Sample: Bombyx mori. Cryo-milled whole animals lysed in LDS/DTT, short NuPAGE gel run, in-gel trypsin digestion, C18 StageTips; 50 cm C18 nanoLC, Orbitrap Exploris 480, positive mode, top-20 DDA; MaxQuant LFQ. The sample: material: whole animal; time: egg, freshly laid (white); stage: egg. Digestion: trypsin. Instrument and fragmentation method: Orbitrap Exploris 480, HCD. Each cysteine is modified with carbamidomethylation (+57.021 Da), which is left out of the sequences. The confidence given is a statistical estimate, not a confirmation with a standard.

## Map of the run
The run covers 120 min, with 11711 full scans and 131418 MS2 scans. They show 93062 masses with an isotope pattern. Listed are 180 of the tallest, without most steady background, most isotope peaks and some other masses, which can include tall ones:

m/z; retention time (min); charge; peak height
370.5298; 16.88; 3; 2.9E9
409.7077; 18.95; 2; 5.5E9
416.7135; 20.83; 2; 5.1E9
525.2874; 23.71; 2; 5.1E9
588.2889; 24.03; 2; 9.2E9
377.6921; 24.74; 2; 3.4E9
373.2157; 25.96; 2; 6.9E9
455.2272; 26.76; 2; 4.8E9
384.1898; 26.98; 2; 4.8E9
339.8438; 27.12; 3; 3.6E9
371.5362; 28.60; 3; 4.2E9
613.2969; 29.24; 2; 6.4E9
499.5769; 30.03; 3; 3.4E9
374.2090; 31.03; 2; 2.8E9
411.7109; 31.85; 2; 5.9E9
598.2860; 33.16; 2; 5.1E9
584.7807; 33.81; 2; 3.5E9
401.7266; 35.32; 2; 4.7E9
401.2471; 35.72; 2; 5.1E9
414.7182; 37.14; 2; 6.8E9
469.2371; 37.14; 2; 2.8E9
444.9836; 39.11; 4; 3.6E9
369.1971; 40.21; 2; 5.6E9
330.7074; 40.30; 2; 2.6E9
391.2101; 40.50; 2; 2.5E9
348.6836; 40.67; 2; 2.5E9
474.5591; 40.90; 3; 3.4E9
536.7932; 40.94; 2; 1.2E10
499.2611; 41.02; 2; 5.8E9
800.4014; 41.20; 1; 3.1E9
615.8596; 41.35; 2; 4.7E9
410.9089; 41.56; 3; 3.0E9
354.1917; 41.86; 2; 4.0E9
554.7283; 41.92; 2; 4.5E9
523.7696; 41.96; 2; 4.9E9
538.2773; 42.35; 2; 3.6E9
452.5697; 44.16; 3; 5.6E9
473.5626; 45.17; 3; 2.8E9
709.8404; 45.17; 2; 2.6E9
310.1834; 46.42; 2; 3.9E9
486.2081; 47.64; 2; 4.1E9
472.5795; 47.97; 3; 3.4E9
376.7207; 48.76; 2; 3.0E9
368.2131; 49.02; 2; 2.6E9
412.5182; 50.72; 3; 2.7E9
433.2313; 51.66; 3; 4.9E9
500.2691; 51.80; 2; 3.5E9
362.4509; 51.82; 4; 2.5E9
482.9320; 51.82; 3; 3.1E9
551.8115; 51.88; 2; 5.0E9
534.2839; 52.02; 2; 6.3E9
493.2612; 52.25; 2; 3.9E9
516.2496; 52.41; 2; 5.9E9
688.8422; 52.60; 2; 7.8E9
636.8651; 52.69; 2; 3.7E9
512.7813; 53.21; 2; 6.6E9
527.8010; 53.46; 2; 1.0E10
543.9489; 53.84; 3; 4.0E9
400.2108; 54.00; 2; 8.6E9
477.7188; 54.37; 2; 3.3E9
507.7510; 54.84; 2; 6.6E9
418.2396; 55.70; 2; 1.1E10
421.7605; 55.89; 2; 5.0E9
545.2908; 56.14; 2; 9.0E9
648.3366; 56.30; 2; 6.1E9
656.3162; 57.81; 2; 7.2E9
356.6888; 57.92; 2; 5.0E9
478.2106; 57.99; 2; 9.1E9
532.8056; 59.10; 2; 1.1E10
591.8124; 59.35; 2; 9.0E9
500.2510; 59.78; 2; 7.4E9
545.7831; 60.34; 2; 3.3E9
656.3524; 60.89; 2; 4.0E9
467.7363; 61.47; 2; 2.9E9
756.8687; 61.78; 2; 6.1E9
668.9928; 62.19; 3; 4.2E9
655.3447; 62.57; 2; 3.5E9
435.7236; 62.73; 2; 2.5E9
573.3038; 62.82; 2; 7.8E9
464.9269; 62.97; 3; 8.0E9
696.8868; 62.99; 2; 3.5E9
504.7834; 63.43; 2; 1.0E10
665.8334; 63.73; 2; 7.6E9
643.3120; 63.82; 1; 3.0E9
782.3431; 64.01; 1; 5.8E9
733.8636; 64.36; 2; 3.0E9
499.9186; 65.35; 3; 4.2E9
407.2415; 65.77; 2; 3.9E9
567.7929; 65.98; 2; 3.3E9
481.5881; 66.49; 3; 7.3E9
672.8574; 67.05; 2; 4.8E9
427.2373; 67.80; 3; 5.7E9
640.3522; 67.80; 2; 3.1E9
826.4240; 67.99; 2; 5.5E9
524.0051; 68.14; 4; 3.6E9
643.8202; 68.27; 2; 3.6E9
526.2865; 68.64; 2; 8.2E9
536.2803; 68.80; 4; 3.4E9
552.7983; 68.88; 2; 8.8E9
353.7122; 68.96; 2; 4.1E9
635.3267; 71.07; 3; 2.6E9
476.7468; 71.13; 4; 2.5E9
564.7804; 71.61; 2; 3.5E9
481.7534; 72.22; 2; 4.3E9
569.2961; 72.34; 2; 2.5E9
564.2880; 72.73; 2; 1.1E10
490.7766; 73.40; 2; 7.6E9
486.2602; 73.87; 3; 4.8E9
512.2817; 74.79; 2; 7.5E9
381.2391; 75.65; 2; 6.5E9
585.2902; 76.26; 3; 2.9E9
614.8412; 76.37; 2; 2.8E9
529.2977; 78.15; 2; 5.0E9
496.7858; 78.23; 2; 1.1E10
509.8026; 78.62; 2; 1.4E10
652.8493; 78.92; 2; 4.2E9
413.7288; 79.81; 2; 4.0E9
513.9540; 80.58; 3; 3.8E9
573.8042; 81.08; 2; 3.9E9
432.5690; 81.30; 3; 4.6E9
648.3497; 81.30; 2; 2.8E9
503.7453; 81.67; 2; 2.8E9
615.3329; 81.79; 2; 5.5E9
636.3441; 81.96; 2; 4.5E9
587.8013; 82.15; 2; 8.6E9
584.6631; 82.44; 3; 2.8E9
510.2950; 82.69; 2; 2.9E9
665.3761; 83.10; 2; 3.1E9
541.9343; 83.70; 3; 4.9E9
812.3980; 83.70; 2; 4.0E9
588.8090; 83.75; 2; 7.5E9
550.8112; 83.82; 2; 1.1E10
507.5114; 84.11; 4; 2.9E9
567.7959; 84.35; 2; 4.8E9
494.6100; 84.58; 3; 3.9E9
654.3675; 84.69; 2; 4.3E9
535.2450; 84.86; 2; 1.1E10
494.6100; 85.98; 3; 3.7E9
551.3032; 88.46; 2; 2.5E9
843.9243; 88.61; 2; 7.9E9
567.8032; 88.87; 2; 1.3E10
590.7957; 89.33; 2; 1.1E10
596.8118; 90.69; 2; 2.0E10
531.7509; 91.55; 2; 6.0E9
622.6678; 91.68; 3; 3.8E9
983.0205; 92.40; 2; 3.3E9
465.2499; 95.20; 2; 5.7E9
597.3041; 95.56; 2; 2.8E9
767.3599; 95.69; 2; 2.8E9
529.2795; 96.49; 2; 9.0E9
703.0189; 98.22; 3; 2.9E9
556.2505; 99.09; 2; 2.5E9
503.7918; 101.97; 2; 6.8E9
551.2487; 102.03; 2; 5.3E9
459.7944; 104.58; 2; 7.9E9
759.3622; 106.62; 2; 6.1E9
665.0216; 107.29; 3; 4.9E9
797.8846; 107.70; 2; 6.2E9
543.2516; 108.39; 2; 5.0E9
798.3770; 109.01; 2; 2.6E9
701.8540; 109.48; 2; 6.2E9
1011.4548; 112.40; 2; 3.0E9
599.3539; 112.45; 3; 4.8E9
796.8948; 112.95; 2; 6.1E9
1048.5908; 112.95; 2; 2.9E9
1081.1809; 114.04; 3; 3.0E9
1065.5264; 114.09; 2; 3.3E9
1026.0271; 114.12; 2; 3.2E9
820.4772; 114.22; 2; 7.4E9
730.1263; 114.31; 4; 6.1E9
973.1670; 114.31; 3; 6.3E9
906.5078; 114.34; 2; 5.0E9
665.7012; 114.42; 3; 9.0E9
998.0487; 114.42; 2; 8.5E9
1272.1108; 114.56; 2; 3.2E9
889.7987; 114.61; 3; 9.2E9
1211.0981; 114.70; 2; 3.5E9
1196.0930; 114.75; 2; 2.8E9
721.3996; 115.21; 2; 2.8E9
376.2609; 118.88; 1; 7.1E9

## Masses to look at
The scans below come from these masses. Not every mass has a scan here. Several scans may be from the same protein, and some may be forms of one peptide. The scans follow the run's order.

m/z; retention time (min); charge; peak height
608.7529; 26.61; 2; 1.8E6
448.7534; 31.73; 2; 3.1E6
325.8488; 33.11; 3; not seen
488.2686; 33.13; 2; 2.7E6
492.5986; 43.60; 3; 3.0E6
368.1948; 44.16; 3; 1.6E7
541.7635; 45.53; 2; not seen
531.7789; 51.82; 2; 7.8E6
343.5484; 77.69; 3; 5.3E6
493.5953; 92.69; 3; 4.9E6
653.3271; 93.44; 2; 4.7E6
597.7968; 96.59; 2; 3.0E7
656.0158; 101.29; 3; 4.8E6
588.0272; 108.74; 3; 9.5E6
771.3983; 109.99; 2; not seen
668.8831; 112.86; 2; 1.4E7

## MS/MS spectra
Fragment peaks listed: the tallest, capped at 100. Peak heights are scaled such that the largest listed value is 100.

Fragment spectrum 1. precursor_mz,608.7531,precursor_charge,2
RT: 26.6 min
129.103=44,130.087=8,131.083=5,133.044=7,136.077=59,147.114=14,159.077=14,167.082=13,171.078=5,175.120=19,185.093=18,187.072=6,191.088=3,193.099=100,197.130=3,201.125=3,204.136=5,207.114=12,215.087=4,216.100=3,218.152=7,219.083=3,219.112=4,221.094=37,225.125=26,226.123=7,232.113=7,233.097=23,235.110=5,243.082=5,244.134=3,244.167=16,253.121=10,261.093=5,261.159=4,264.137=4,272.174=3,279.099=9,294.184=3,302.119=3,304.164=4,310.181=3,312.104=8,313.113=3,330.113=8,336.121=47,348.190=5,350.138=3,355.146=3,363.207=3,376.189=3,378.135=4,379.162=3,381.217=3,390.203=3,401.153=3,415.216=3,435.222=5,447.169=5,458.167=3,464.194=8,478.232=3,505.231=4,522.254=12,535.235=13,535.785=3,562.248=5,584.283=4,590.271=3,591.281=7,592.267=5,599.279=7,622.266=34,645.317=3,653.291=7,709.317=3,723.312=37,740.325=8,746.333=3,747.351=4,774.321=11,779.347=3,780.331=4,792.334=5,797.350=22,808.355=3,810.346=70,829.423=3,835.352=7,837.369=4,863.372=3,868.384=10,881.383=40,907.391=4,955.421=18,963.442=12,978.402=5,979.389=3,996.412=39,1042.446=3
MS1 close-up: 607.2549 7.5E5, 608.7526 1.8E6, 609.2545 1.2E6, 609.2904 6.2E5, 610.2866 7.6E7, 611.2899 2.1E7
Peaks accounted for:
mz,ion
193.099,a2
810.346,y7
136.077,imm(Y)
336.121,b3
881.383,y8
996.412,y9
221.094,b2
723.312,y6
622.266,y5
175.120,y1
159.077,internal AS
535.235,y4
279.099,internal YD
464.194,y3
133.044,imm(C(cam))
187.072,internal DA
131.083,internal AS-CO
792.334,y7-H2O
447.169,y3-NH3
978.402,y9-H2O
304.164,y2
979.389,y9-NH3
350.138,internal YDA
863.372,y8-H2O
Proposed sequence: GYDASTSACER, 99%

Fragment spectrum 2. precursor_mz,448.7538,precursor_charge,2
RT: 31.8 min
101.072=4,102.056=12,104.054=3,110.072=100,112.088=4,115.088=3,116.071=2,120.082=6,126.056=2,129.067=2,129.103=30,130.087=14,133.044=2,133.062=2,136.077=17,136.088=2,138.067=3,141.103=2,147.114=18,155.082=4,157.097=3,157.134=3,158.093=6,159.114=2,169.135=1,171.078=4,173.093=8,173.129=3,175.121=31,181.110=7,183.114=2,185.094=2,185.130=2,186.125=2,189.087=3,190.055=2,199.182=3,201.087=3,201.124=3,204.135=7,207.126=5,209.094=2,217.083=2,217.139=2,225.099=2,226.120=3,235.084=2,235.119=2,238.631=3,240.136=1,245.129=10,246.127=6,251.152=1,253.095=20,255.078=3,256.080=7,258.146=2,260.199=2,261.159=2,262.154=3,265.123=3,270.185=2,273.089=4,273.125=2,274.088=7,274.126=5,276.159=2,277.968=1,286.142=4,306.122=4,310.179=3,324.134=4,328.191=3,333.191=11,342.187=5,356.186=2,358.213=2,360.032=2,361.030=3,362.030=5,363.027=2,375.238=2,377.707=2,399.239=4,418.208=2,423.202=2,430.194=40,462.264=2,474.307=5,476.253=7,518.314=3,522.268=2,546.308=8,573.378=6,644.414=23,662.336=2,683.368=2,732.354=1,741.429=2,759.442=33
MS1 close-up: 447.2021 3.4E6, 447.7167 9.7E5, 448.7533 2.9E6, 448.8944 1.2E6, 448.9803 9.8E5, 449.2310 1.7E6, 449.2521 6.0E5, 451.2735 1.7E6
Peaks accounted for:
mz,ion
110.072,imm(H)
759.442,y7
175.121,y1
644.414,y6
253.095,b2
245.129,y2-NH3
158.093,y1-NH3
573.378,y5
474.307,y4
306.122,b3-H2O
112.088,imm(R-NH3)
286.142,internal DAV
324.134,b3
262.154,y2
201.124,internal IS
173.129,internal IS-CO
375.238,y3
183.114,internal IS-H2O
423.202,b4
358.213,y3-NH3
522.268,b5
235.084,b2-H2O
270.185,internal AVV
741.429,y7-H2O
225.099,a2
Proposed sequence: HDAVVISR, 99%

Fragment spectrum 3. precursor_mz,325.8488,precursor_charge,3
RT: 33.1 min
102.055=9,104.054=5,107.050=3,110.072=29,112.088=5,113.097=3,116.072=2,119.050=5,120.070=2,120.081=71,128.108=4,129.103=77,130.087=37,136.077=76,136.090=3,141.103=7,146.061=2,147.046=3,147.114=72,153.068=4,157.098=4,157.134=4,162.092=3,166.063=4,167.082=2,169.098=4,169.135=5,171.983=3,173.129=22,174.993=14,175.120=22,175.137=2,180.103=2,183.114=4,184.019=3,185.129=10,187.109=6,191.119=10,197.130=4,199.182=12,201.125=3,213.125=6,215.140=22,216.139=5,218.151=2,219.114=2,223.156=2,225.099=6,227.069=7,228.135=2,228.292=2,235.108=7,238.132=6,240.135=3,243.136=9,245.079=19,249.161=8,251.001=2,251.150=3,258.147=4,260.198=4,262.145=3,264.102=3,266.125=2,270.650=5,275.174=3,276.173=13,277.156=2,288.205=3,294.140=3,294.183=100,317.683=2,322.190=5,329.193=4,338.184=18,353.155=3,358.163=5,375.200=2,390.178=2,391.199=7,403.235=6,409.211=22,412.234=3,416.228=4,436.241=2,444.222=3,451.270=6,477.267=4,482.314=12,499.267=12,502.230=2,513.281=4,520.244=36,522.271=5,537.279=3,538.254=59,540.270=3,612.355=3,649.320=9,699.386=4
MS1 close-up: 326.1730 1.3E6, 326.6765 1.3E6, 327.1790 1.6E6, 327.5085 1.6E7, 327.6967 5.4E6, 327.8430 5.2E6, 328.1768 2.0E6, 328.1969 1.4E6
Peaks accounted for:
mz,ion
129.103,y1-H2O
136.077,imm(Y)
147.114,y1
130.087,y1-NH3
110.072,imm(H)
338.184,internal ISH
499.267,y4
249.161,a2
699.386,y6
258.147,y2-NH3
275.174,y2
612.355,y5
412.234,y3
277.156,b2
Proposed sequence: YLSISHQK, 99%

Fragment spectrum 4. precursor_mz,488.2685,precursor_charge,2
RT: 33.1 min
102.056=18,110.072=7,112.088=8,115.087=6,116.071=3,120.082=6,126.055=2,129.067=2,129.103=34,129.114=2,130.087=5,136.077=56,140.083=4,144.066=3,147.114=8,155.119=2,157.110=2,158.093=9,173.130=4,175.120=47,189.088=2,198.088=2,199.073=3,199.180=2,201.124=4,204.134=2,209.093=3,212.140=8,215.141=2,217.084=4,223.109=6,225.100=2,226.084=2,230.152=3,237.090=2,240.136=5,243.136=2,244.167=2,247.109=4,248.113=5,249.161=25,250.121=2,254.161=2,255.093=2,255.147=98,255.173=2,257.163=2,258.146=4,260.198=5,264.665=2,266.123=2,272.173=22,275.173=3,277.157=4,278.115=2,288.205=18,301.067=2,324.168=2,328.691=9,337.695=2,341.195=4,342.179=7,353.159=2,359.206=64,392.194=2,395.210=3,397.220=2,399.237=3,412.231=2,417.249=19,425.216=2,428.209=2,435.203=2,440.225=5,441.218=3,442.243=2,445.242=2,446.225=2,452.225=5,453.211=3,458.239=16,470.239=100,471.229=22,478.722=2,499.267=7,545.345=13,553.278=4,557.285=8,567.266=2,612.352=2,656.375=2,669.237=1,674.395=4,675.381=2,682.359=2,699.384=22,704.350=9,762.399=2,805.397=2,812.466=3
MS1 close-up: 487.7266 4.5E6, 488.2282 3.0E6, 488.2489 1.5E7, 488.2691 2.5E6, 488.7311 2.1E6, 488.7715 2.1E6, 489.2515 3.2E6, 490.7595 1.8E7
The same neutral mass as scan 3, in a different charge state and at about the same time. Recurring here: scan 3's b2, y1, y2, y3, y4, y5 and y6.
Peaks accounted for:
mz,ion
136.077,imm(Y)
129.103,y1-H2O
249.161,a2
699.384,y6
147.114,y1
110.072,imm(H)
342.179,b6-H2O(2+)
499.267,y4
130.087,y1-NH3
277.157,b2
258.146,y2-NH3
341.195,y6-H2O(2+)
812.466,y7
275.173,y2
395.210,y3-NH3
257.163,y2-H2O
412.231,y3
612.352,y5
682.359,y6-NH3
Proposed sequence: YLSISHQK, 98%

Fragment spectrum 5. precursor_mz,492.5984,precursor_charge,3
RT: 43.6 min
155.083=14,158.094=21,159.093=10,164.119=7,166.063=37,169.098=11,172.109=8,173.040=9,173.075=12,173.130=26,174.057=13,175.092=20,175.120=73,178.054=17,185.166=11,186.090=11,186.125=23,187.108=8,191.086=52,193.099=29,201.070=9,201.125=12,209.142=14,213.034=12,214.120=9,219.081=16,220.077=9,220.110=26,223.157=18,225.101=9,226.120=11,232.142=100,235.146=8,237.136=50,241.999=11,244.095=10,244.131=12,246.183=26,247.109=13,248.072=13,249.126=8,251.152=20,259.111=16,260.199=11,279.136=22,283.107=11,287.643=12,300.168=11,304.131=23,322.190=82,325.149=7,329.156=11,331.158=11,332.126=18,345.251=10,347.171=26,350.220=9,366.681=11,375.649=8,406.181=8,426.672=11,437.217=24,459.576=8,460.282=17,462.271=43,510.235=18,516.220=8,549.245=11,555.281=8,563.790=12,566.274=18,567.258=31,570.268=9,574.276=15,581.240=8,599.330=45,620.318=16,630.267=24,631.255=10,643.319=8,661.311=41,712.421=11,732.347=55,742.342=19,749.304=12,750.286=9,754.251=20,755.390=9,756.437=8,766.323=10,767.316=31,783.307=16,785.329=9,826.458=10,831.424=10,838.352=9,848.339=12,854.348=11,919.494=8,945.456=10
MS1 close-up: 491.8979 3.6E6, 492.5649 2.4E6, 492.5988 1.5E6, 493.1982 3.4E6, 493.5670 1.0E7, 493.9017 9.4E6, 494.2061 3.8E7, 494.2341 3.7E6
Peaks accounted for:
mz,ion
175.120,y1
237.136,b2
599.330,y5
462.271,y4
158.094,y1-NH3
209.142,a2
563.790,y10(2+)
712.421,y6
300.168,y5(2+)
826.458,y7
350.220,b3
459.576,y12(3+)
555.281,y10-NH3(2+)
Proposed sequence: VHLGNENLHSSIR, 99%

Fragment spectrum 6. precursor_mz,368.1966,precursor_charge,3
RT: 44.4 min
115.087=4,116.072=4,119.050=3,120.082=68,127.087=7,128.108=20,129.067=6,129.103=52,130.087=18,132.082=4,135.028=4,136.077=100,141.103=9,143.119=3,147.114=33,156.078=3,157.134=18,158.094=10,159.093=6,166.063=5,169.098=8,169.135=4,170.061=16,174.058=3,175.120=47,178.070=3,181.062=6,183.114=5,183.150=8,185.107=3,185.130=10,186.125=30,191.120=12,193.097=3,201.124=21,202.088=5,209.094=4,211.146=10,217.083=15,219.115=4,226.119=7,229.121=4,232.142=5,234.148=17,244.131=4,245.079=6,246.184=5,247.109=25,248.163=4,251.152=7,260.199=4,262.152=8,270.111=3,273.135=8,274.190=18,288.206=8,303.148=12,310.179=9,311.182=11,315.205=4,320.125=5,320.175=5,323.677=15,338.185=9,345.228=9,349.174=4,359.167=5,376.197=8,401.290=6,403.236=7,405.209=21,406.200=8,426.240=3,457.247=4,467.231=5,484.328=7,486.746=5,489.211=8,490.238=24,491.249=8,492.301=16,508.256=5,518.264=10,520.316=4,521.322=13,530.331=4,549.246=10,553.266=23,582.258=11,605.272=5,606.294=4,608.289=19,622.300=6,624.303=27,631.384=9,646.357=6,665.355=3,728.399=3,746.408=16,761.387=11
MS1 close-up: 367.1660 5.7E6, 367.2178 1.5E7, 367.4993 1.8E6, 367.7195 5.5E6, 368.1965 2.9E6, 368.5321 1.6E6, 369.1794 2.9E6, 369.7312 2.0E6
Peaks accounted for:
mz,ion
175.120,y1
201.124,a2
274.190,y2
323.677,y5(2+)
761.387,y6
158.094,y1-NH3
518.264,y4
406.200,b7-H2O(2+)
403.236,y3
646.357,y5
486.746,y8-NH3(2+)
229.121,b2
Proposed sequence: IDLDKDEVR, 90%

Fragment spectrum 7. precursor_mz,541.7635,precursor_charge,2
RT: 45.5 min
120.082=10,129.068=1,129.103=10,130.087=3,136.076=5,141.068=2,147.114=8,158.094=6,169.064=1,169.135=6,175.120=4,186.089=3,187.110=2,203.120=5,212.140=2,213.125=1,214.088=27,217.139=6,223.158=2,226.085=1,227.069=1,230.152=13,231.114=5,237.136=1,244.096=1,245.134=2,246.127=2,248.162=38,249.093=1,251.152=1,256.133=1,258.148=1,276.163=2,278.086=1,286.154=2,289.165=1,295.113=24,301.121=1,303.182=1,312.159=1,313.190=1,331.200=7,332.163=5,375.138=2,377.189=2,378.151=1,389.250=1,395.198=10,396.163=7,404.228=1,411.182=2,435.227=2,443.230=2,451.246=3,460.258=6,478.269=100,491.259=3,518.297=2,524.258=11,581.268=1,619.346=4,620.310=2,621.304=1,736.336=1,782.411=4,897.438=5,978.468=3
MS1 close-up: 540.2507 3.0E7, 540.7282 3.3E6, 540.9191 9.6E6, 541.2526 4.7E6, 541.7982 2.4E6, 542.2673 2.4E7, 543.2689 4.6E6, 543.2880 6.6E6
Peaks accounted for:
mz,ion
158.094,a2
897.438,y7
136.076,imm(Y)
175.120,y1
782.411,y6
619.346,y5
186.089,b2
518.297,y4
389.250,y3
169.064,b2-NH3
Proposed sequence: NADYTEITR, 90%

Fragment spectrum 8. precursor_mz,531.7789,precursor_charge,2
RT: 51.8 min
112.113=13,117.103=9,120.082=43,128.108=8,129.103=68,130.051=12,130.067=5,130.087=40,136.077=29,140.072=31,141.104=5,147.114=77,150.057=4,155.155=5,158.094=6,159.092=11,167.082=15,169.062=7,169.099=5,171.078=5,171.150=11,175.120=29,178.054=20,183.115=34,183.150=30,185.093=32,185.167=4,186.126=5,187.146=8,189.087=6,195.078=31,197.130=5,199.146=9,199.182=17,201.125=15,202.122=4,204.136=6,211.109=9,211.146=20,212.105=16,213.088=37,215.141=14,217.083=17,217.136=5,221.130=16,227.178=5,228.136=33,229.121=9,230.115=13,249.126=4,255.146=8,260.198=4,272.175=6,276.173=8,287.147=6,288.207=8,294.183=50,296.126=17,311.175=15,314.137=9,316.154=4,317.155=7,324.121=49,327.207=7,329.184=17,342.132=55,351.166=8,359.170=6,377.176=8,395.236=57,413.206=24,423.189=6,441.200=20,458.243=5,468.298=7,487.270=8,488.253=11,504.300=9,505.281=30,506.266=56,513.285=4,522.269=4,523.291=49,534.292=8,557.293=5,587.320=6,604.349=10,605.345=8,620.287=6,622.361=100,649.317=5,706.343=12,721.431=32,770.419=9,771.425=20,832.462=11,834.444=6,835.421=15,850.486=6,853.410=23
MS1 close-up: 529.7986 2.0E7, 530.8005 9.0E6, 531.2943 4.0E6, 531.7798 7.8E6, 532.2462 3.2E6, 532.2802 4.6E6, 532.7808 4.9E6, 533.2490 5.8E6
Peaks accounted for: none made
Proposed sequence: no peptide assigned

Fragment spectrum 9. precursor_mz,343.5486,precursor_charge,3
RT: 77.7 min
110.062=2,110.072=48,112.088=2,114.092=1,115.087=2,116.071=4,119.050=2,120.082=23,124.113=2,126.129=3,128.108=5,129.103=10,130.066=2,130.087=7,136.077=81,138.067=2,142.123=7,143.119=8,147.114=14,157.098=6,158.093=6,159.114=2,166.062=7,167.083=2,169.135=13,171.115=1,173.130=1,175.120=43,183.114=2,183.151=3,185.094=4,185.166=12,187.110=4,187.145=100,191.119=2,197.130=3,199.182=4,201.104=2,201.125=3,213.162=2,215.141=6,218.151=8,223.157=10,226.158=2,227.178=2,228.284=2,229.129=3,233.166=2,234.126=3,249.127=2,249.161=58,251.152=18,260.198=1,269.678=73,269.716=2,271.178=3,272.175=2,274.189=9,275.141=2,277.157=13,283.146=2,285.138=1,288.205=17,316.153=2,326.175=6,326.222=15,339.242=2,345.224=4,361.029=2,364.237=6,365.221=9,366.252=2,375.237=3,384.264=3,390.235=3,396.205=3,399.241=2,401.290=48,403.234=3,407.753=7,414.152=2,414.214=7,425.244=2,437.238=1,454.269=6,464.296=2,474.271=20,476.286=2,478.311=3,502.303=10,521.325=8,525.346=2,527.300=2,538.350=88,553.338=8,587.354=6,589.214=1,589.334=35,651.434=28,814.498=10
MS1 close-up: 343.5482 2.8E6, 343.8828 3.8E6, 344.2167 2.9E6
Peaks accounted for:
mz,ion
187.145,a2
538.350,y4
136.077,imm(Y)
269.678,y4(2+)
249.161,internal LY-CO
401.290,y3
110.072,imm(H)
175.120,y1
651.434,y5
251.152,internal IH
288.205,y2
326.222,y5(2+)
277.157,internal LY
223.157,internal IH-CO
814.498,y6
521.325,y4-NH3
407.753,y6(2+)
414.214,internal YIH
215.141,b2
364.237,internal IHL
158.093,y1-NH3
199.182,internal LI-CO
197.130,b2-H2O
384.264,y3-NH3
271.178,y2-NH3
399.241,y6-NH3(2+)
227.178,internal LI
527.300,internal LYIH
464.296,y7(2+)
112.088,imm(R-NH3)
Proposed sequence: TLYIHLIR, 99%

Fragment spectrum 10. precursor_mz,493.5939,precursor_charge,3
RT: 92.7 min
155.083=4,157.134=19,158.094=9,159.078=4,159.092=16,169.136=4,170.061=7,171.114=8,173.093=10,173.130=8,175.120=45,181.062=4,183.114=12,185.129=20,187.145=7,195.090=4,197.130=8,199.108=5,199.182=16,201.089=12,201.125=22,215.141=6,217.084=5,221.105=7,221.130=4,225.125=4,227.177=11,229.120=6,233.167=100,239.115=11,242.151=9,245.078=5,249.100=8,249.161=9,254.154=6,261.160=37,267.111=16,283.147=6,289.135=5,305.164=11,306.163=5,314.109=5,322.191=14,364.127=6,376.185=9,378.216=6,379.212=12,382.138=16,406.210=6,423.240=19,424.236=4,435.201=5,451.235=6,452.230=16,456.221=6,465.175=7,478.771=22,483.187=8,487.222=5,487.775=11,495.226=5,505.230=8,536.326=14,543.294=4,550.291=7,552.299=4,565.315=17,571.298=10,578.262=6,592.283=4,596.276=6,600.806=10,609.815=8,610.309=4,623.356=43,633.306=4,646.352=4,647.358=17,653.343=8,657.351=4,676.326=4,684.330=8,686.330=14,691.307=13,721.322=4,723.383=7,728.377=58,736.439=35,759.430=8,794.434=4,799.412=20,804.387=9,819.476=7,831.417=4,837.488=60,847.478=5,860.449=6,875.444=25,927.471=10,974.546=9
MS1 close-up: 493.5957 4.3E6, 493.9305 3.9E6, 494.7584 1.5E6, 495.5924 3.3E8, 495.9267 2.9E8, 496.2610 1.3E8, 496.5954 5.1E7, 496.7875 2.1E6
Peaks accounted for:
mz,ion
233.167,a2
837.488,y7
175.120,y1
623.356,y5
261.160,b2
736.439,y6
201.125,internal LS
478.771,y8-H2O(2+)
423.240,y3
267.111,internal EH
382.138,internal DEH
536.326,y4
322.191,y2
183.114,internal LS-H2O
239.115,internal HT
305.164,y2-NH3
487.775,y8(2+)
600.806,y10-H2O(2+)
376.185,b3
158.094,y1-NH3
974.546,y8
483.187,internal DEHT
197.130,internal TL-H2O
173.130,internal LS-CO
505.230,b4
609.815,y10(2+)
249.100,internal EH-H2O
187.145,internal TL-CO
819.476,y7-H2O
221.105,internal HT-H2O
215.141,internal TL
229.120,internal ID
406.210,y3-NH3
364.127,internal DEH-H2O
495.226,internal IDEH
245.078,internal DE
217.084,internal DE-CO
487.222,b4-H2O
657.351,y11-H2O(2+)
552.299,y9(2+)
543.294,y9-H2O(2+)
Proposed sequence: FIDEHTLSITFR, 99%

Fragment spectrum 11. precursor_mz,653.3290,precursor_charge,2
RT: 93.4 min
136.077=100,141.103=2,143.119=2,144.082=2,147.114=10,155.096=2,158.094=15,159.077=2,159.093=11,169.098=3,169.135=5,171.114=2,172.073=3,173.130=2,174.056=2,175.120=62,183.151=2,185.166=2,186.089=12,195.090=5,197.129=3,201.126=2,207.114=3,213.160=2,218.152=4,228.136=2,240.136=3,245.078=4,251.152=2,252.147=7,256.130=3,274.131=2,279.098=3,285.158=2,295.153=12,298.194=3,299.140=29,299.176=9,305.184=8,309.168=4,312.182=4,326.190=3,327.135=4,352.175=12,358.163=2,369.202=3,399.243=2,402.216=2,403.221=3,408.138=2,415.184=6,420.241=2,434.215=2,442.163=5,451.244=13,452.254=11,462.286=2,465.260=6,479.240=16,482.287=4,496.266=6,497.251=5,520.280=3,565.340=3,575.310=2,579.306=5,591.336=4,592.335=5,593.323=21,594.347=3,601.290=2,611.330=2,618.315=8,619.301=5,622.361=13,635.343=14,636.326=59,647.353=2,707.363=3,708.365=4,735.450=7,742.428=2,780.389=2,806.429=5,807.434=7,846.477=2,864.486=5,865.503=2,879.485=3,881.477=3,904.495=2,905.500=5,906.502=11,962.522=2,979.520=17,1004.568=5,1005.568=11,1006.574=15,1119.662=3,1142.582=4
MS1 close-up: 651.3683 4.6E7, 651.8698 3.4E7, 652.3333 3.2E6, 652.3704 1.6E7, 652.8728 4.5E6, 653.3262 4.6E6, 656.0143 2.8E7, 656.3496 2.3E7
Peaks accounted for:
mz,ion
136.077,imm(Y)
299.140,a2
979.520,y9
622.361,y6
452.254,y4
147.114,y1
305.184,y3
735.450,y7
415.184,internal DEIG
864.486,y8
442.163,b3
1142.582,y10
327.135,b2
218.152,y2
565.340,y5
201.126,y2-NH3
846.477,y8-H2O
358.163,internal DEI
Proposed sequence: YYDEIGIFSAK, 90%

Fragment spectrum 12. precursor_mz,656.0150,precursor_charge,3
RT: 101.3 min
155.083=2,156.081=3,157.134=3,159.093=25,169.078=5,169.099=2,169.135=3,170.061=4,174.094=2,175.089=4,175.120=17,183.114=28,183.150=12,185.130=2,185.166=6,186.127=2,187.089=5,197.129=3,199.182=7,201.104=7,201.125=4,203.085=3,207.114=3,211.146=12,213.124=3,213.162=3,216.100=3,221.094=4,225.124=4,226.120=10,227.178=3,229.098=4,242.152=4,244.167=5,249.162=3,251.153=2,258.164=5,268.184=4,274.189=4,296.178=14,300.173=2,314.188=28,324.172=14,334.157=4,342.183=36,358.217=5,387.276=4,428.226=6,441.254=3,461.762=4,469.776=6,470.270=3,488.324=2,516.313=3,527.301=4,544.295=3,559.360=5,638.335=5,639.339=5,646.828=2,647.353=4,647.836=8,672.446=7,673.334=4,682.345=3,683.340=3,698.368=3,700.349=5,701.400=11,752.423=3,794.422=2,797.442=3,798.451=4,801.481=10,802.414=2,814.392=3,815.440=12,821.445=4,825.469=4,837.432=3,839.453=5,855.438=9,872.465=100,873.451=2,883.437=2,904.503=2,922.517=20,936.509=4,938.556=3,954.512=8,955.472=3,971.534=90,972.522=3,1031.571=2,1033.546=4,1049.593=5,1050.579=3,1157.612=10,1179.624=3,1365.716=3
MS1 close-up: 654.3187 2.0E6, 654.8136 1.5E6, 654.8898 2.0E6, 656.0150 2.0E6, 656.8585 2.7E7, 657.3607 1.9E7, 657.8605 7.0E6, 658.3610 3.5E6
Peaks accounted for:
mz,ion
159.093,imm(W)
922.517,y9
226.120,b3-H2O
428.226,y4
638.335,y6-NH3
825.469,y8
527.301,y5
1033.546,y10-NH3
461.762,y9(2+)
1179.624,y11
683.340,y12(2+)
1050.579,y10
1365.716,y12
904.503,y9-H2O
Proposed sequence: GSVPLFWEQPGIQVGSHK, 90%

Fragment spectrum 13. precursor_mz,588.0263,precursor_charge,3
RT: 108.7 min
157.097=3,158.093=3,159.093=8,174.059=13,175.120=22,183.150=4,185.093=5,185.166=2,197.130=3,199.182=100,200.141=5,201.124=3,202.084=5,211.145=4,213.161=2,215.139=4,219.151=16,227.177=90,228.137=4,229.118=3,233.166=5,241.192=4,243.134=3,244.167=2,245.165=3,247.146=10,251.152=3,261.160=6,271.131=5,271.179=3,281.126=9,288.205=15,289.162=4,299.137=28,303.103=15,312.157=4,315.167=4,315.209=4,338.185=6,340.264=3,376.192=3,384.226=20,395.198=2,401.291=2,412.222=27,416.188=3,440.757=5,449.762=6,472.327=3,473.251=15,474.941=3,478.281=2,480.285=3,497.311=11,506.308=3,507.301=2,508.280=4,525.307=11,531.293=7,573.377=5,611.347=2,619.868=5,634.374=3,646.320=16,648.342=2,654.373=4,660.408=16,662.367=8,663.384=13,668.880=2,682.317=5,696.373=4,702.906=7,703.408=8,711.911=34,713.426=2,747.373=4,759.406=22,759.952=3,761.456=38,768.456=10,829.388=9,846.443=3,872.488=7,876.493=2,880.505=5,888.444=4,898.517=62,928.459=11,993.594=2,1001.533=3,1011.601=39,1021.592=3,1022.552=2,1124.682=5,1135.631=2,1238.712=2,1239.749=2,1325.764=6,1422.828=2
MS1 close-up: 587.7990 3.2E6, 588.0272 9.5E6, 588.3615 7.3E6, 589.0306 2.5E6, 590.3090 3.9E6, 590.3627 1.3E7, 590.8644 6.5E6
Peaks accounted for:
mz,ion
199.182,a2
227.177,b2
898.517,y8
1011.601,y9
761.456,y7
711.911,y13(2+)
299.137,internal PSN
412.222,internal LPSN
175.120,y1
660.408,y6
288.205,y2
663.384,y12(2+)
525.307,internal PSNIL
768.456,y14(2+)
281.126,internal PSN-H2O
703.408,y13-H2O(2+) M+1
662.367,internal PSNILH
702.906,y13-H2O(2+)
1325.764,y12
449.762,y8(2+)
619.868,y11(2+)
440.757,y8-H2O(2+)
202.084,internal SN
573.377,y5
185.093,internal PS
1124.682,y10
200.141,internal NI-CO
880.505,y8-H2O
183.150,internal LP-CO
654.373,y12-H2O(2+)
211.145,internal LP
315.167,internal SNI
228.137,internal NI
506.308,y9(2+)
474.941,y13(3+)
251.152,internal LH
271.179,y2-NH3
158.093,y1-NH3
472.327,y4
340.264,b3
157.097,internal PS-CO
993.594,y9-H2O
1422.828,y13
401.291,y3
478.281,internal NILH
Proposed sequence: ILLPSNILHTSTAILR, 99%

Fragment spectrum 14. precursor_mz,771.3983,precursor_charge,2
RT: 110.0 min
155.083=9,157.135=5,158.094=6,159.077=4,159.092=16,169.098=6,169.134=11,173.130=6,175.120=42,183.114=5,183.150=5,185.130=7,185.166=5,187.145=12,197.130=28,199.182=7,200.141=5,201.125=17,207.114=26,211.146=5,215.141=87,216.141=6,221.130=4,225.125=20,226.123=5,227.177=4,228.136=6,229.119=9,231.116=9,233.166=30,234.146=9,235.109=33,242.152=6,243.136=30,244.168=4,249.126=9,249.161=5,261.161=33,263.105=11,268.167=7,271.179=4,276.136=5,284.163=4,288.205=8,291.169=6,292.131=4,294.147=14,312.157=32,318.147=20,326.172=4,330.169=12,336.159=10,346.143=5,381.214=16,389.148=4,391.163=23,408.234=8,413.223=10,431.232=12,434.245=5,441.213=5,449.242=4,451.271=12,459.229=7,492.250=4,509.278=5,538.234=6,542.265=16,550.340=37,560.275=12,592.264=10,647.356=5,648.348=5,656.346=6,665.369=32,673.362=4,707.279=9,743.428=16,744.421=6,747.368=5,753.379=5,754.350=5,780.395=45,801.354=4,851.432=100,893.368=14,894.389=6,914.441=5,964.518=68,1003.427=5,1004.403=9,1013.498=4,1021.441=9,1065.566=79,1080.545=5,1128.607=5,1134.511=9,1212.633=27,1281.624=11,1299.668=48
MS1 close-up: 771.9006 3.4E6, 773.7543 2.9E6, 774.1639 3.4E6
Peaks accounted for:
mz,ion
851.432,y7
215.141,a2
1065.566,y9
964.518,y8
1299.668,y11
780.395,y6
175.120,y1
550.340,y4
235.109,internal SF
312.157,b3-H2O
665.369,y5
243.136,b2
1212.633,y10
207.114,internal SF-CO
225.125,b2-H2O
318.147,internal SFT-H2O
201.125,internal LS
330.169,b3
560.275,b5-H2O
451.271,y3
336.159,internal SFT
231.116,internal FT-H2O
249.126,internal FT
288.205,y2
459.229,b4-H2O
185.130,internal LA
173.130,internal LS-CO
158.094,y1-NH3
434.245,y3-NH3
183.114,internal LS-H2O
157.135,internal LA-CO
647.356,y5-H2O
221.130,internal FT-CO
449.242,internal LSFT
271.179,y2-NH3
673.362,b6-H2O
Proposed sequence: ELSFTLADDVYLR, 99%

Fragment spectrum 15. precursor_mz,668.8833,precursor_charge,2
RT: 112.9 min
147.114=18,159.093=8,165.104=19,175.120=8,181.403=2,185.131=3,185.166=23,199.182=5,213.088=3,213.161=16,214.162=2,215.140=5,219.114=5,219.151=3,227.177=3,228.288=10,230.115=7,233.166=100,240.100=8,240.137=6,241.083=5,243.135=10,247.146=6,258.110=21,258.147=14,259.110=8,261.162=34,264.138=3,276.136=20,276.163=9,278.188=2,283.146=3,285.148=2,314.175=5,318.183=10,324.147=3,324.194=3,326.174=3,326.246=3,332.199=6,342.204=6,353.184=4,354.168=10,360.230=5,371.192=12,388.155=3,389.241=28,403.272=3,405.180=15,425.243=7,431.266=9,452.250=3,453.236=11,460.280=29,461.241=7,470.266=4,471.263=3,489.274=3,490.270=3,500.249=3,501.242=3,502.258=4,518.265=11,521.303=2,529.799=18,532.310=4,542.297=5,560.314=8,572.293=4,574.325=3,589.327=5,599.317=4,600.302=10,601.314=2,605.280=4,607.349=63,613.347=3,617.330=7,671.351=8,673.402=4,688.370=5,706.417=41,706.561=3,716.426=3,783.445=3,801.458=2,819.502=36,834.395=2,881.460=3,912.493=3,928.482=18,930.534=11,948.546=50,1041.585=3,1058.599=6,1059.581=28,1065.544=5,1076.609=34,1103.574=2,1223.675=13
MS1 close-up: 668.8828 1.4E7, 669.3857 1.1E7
Peaks accounted for:
mz,ion
233.166,a2
607.349,y5
948.546,y8
706.417,y6
819.502,y7
1076.609,y9
261.162,b2
460.280,y4
389.241,y3
1059.581,y9-NH3
185.166,internal LV-CO
258.110,internal QE
276.136,internal FQ
147.114,y1
529.799,y9-H2O(2+)
213.161,internal LV
405.180,internal FQE
258.147,y2-H2O
1223.675,y10
371.192,internal QEL
518.265,b4
930.534,y8-H2O
243.135,internal EL
318.183,internal VFA
431.266,internal LVFA
240.100,internal QE-H2O
461.241,internal FALE
230.115,internal QE-CO
342.204,internal ELV
1058.599,y9-H2O
332.199,internal FAL
247.146,internal VF
219.114,internal FA
215.140,internal EL-CO
360.230,internal LVF
314.175,internal ALE
353.184,internal QEL-H2O
470.266,internal QELV
490.270,a4
219.151,internal VF-CO
500.249,b4-H2O
324.194,internal ELV-H2O
501.242,b4-NH3
489.274,internal ELVF
185.131,internal AL
Proposed sequence: IFQELVFALEK, 99%

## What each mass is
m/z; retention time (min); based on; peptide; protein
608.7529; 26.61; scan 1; GYDASTSACER; phosphoinositide 5-phosphatase (A0A8R2HQL2)
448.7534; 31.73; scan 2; HDAVVISR; DNA primase (A0A8R2LYG4)
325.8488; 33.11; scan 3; YLSISHQK; DNA primase (A0A8R2LYG4)
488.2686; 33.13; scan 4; YLSISHQK; DNA primase (A0A8R2LYG4)
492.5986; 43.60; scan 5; VHLGNENLHSSIR; DNA primase (A0A8R2LYG4)
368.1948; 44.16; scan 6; IDLDKDEVR; phosphoinositide 5-phosphatase (A0A8R2HQL2)
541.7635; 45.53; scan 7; NADYTEITR; phosphoinositide 5-phosphatase (A0A8R2HQL2)
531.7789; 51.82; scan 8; not assigned; -
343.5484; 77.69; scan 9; TLYIHLIR; phosphoinositide 5-phosphatase (A0A8R2HQL2)
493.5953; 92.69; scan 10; FIDEHTLSITFR; phosphoinositide 5-phosphatase (A0A8R2HQL2)
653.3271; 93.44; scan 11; YYDEIGIFSAK; phosphoinositide 5-phosphatase (A0A8R2HQL2)
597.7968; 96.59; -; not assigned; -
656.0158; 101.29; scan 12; GSVPLFWEQPGIQVGSHK; phosphoinositide 5-phosphatase (A0A8R2HQL2)
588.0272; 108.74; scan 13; ILLPSNILHTSTAILR; phosphoinositide 5-phosphatase (A0A8R2HQL2)
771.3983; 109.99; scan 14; ELSFTLADDVYLR; DNA primase (A0A8R2LYG4)
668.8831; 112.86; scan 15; IFQELVFALEK; DNA primase (A0A8R2LYG4)

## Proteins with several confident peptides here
- Scans 1, 6, 7, 9, 10, 11, 12 and 13: 8 peptides of phosphoinositide 5-phosphatase (A0A8R2HQL2). These scans cover residues 167-174, 255-272, 278-288, 366-376, 504-519, 701-709, 735-743 and 918-929 of its 1095 residues.
- Scans 2, 3, 4, 5, 14 and 15: 5 peptides of DNA primase (A0A8R2LYG4). These scans cover residues 44-64, 93-100, 198-210 and 372-382 of its 398 residues.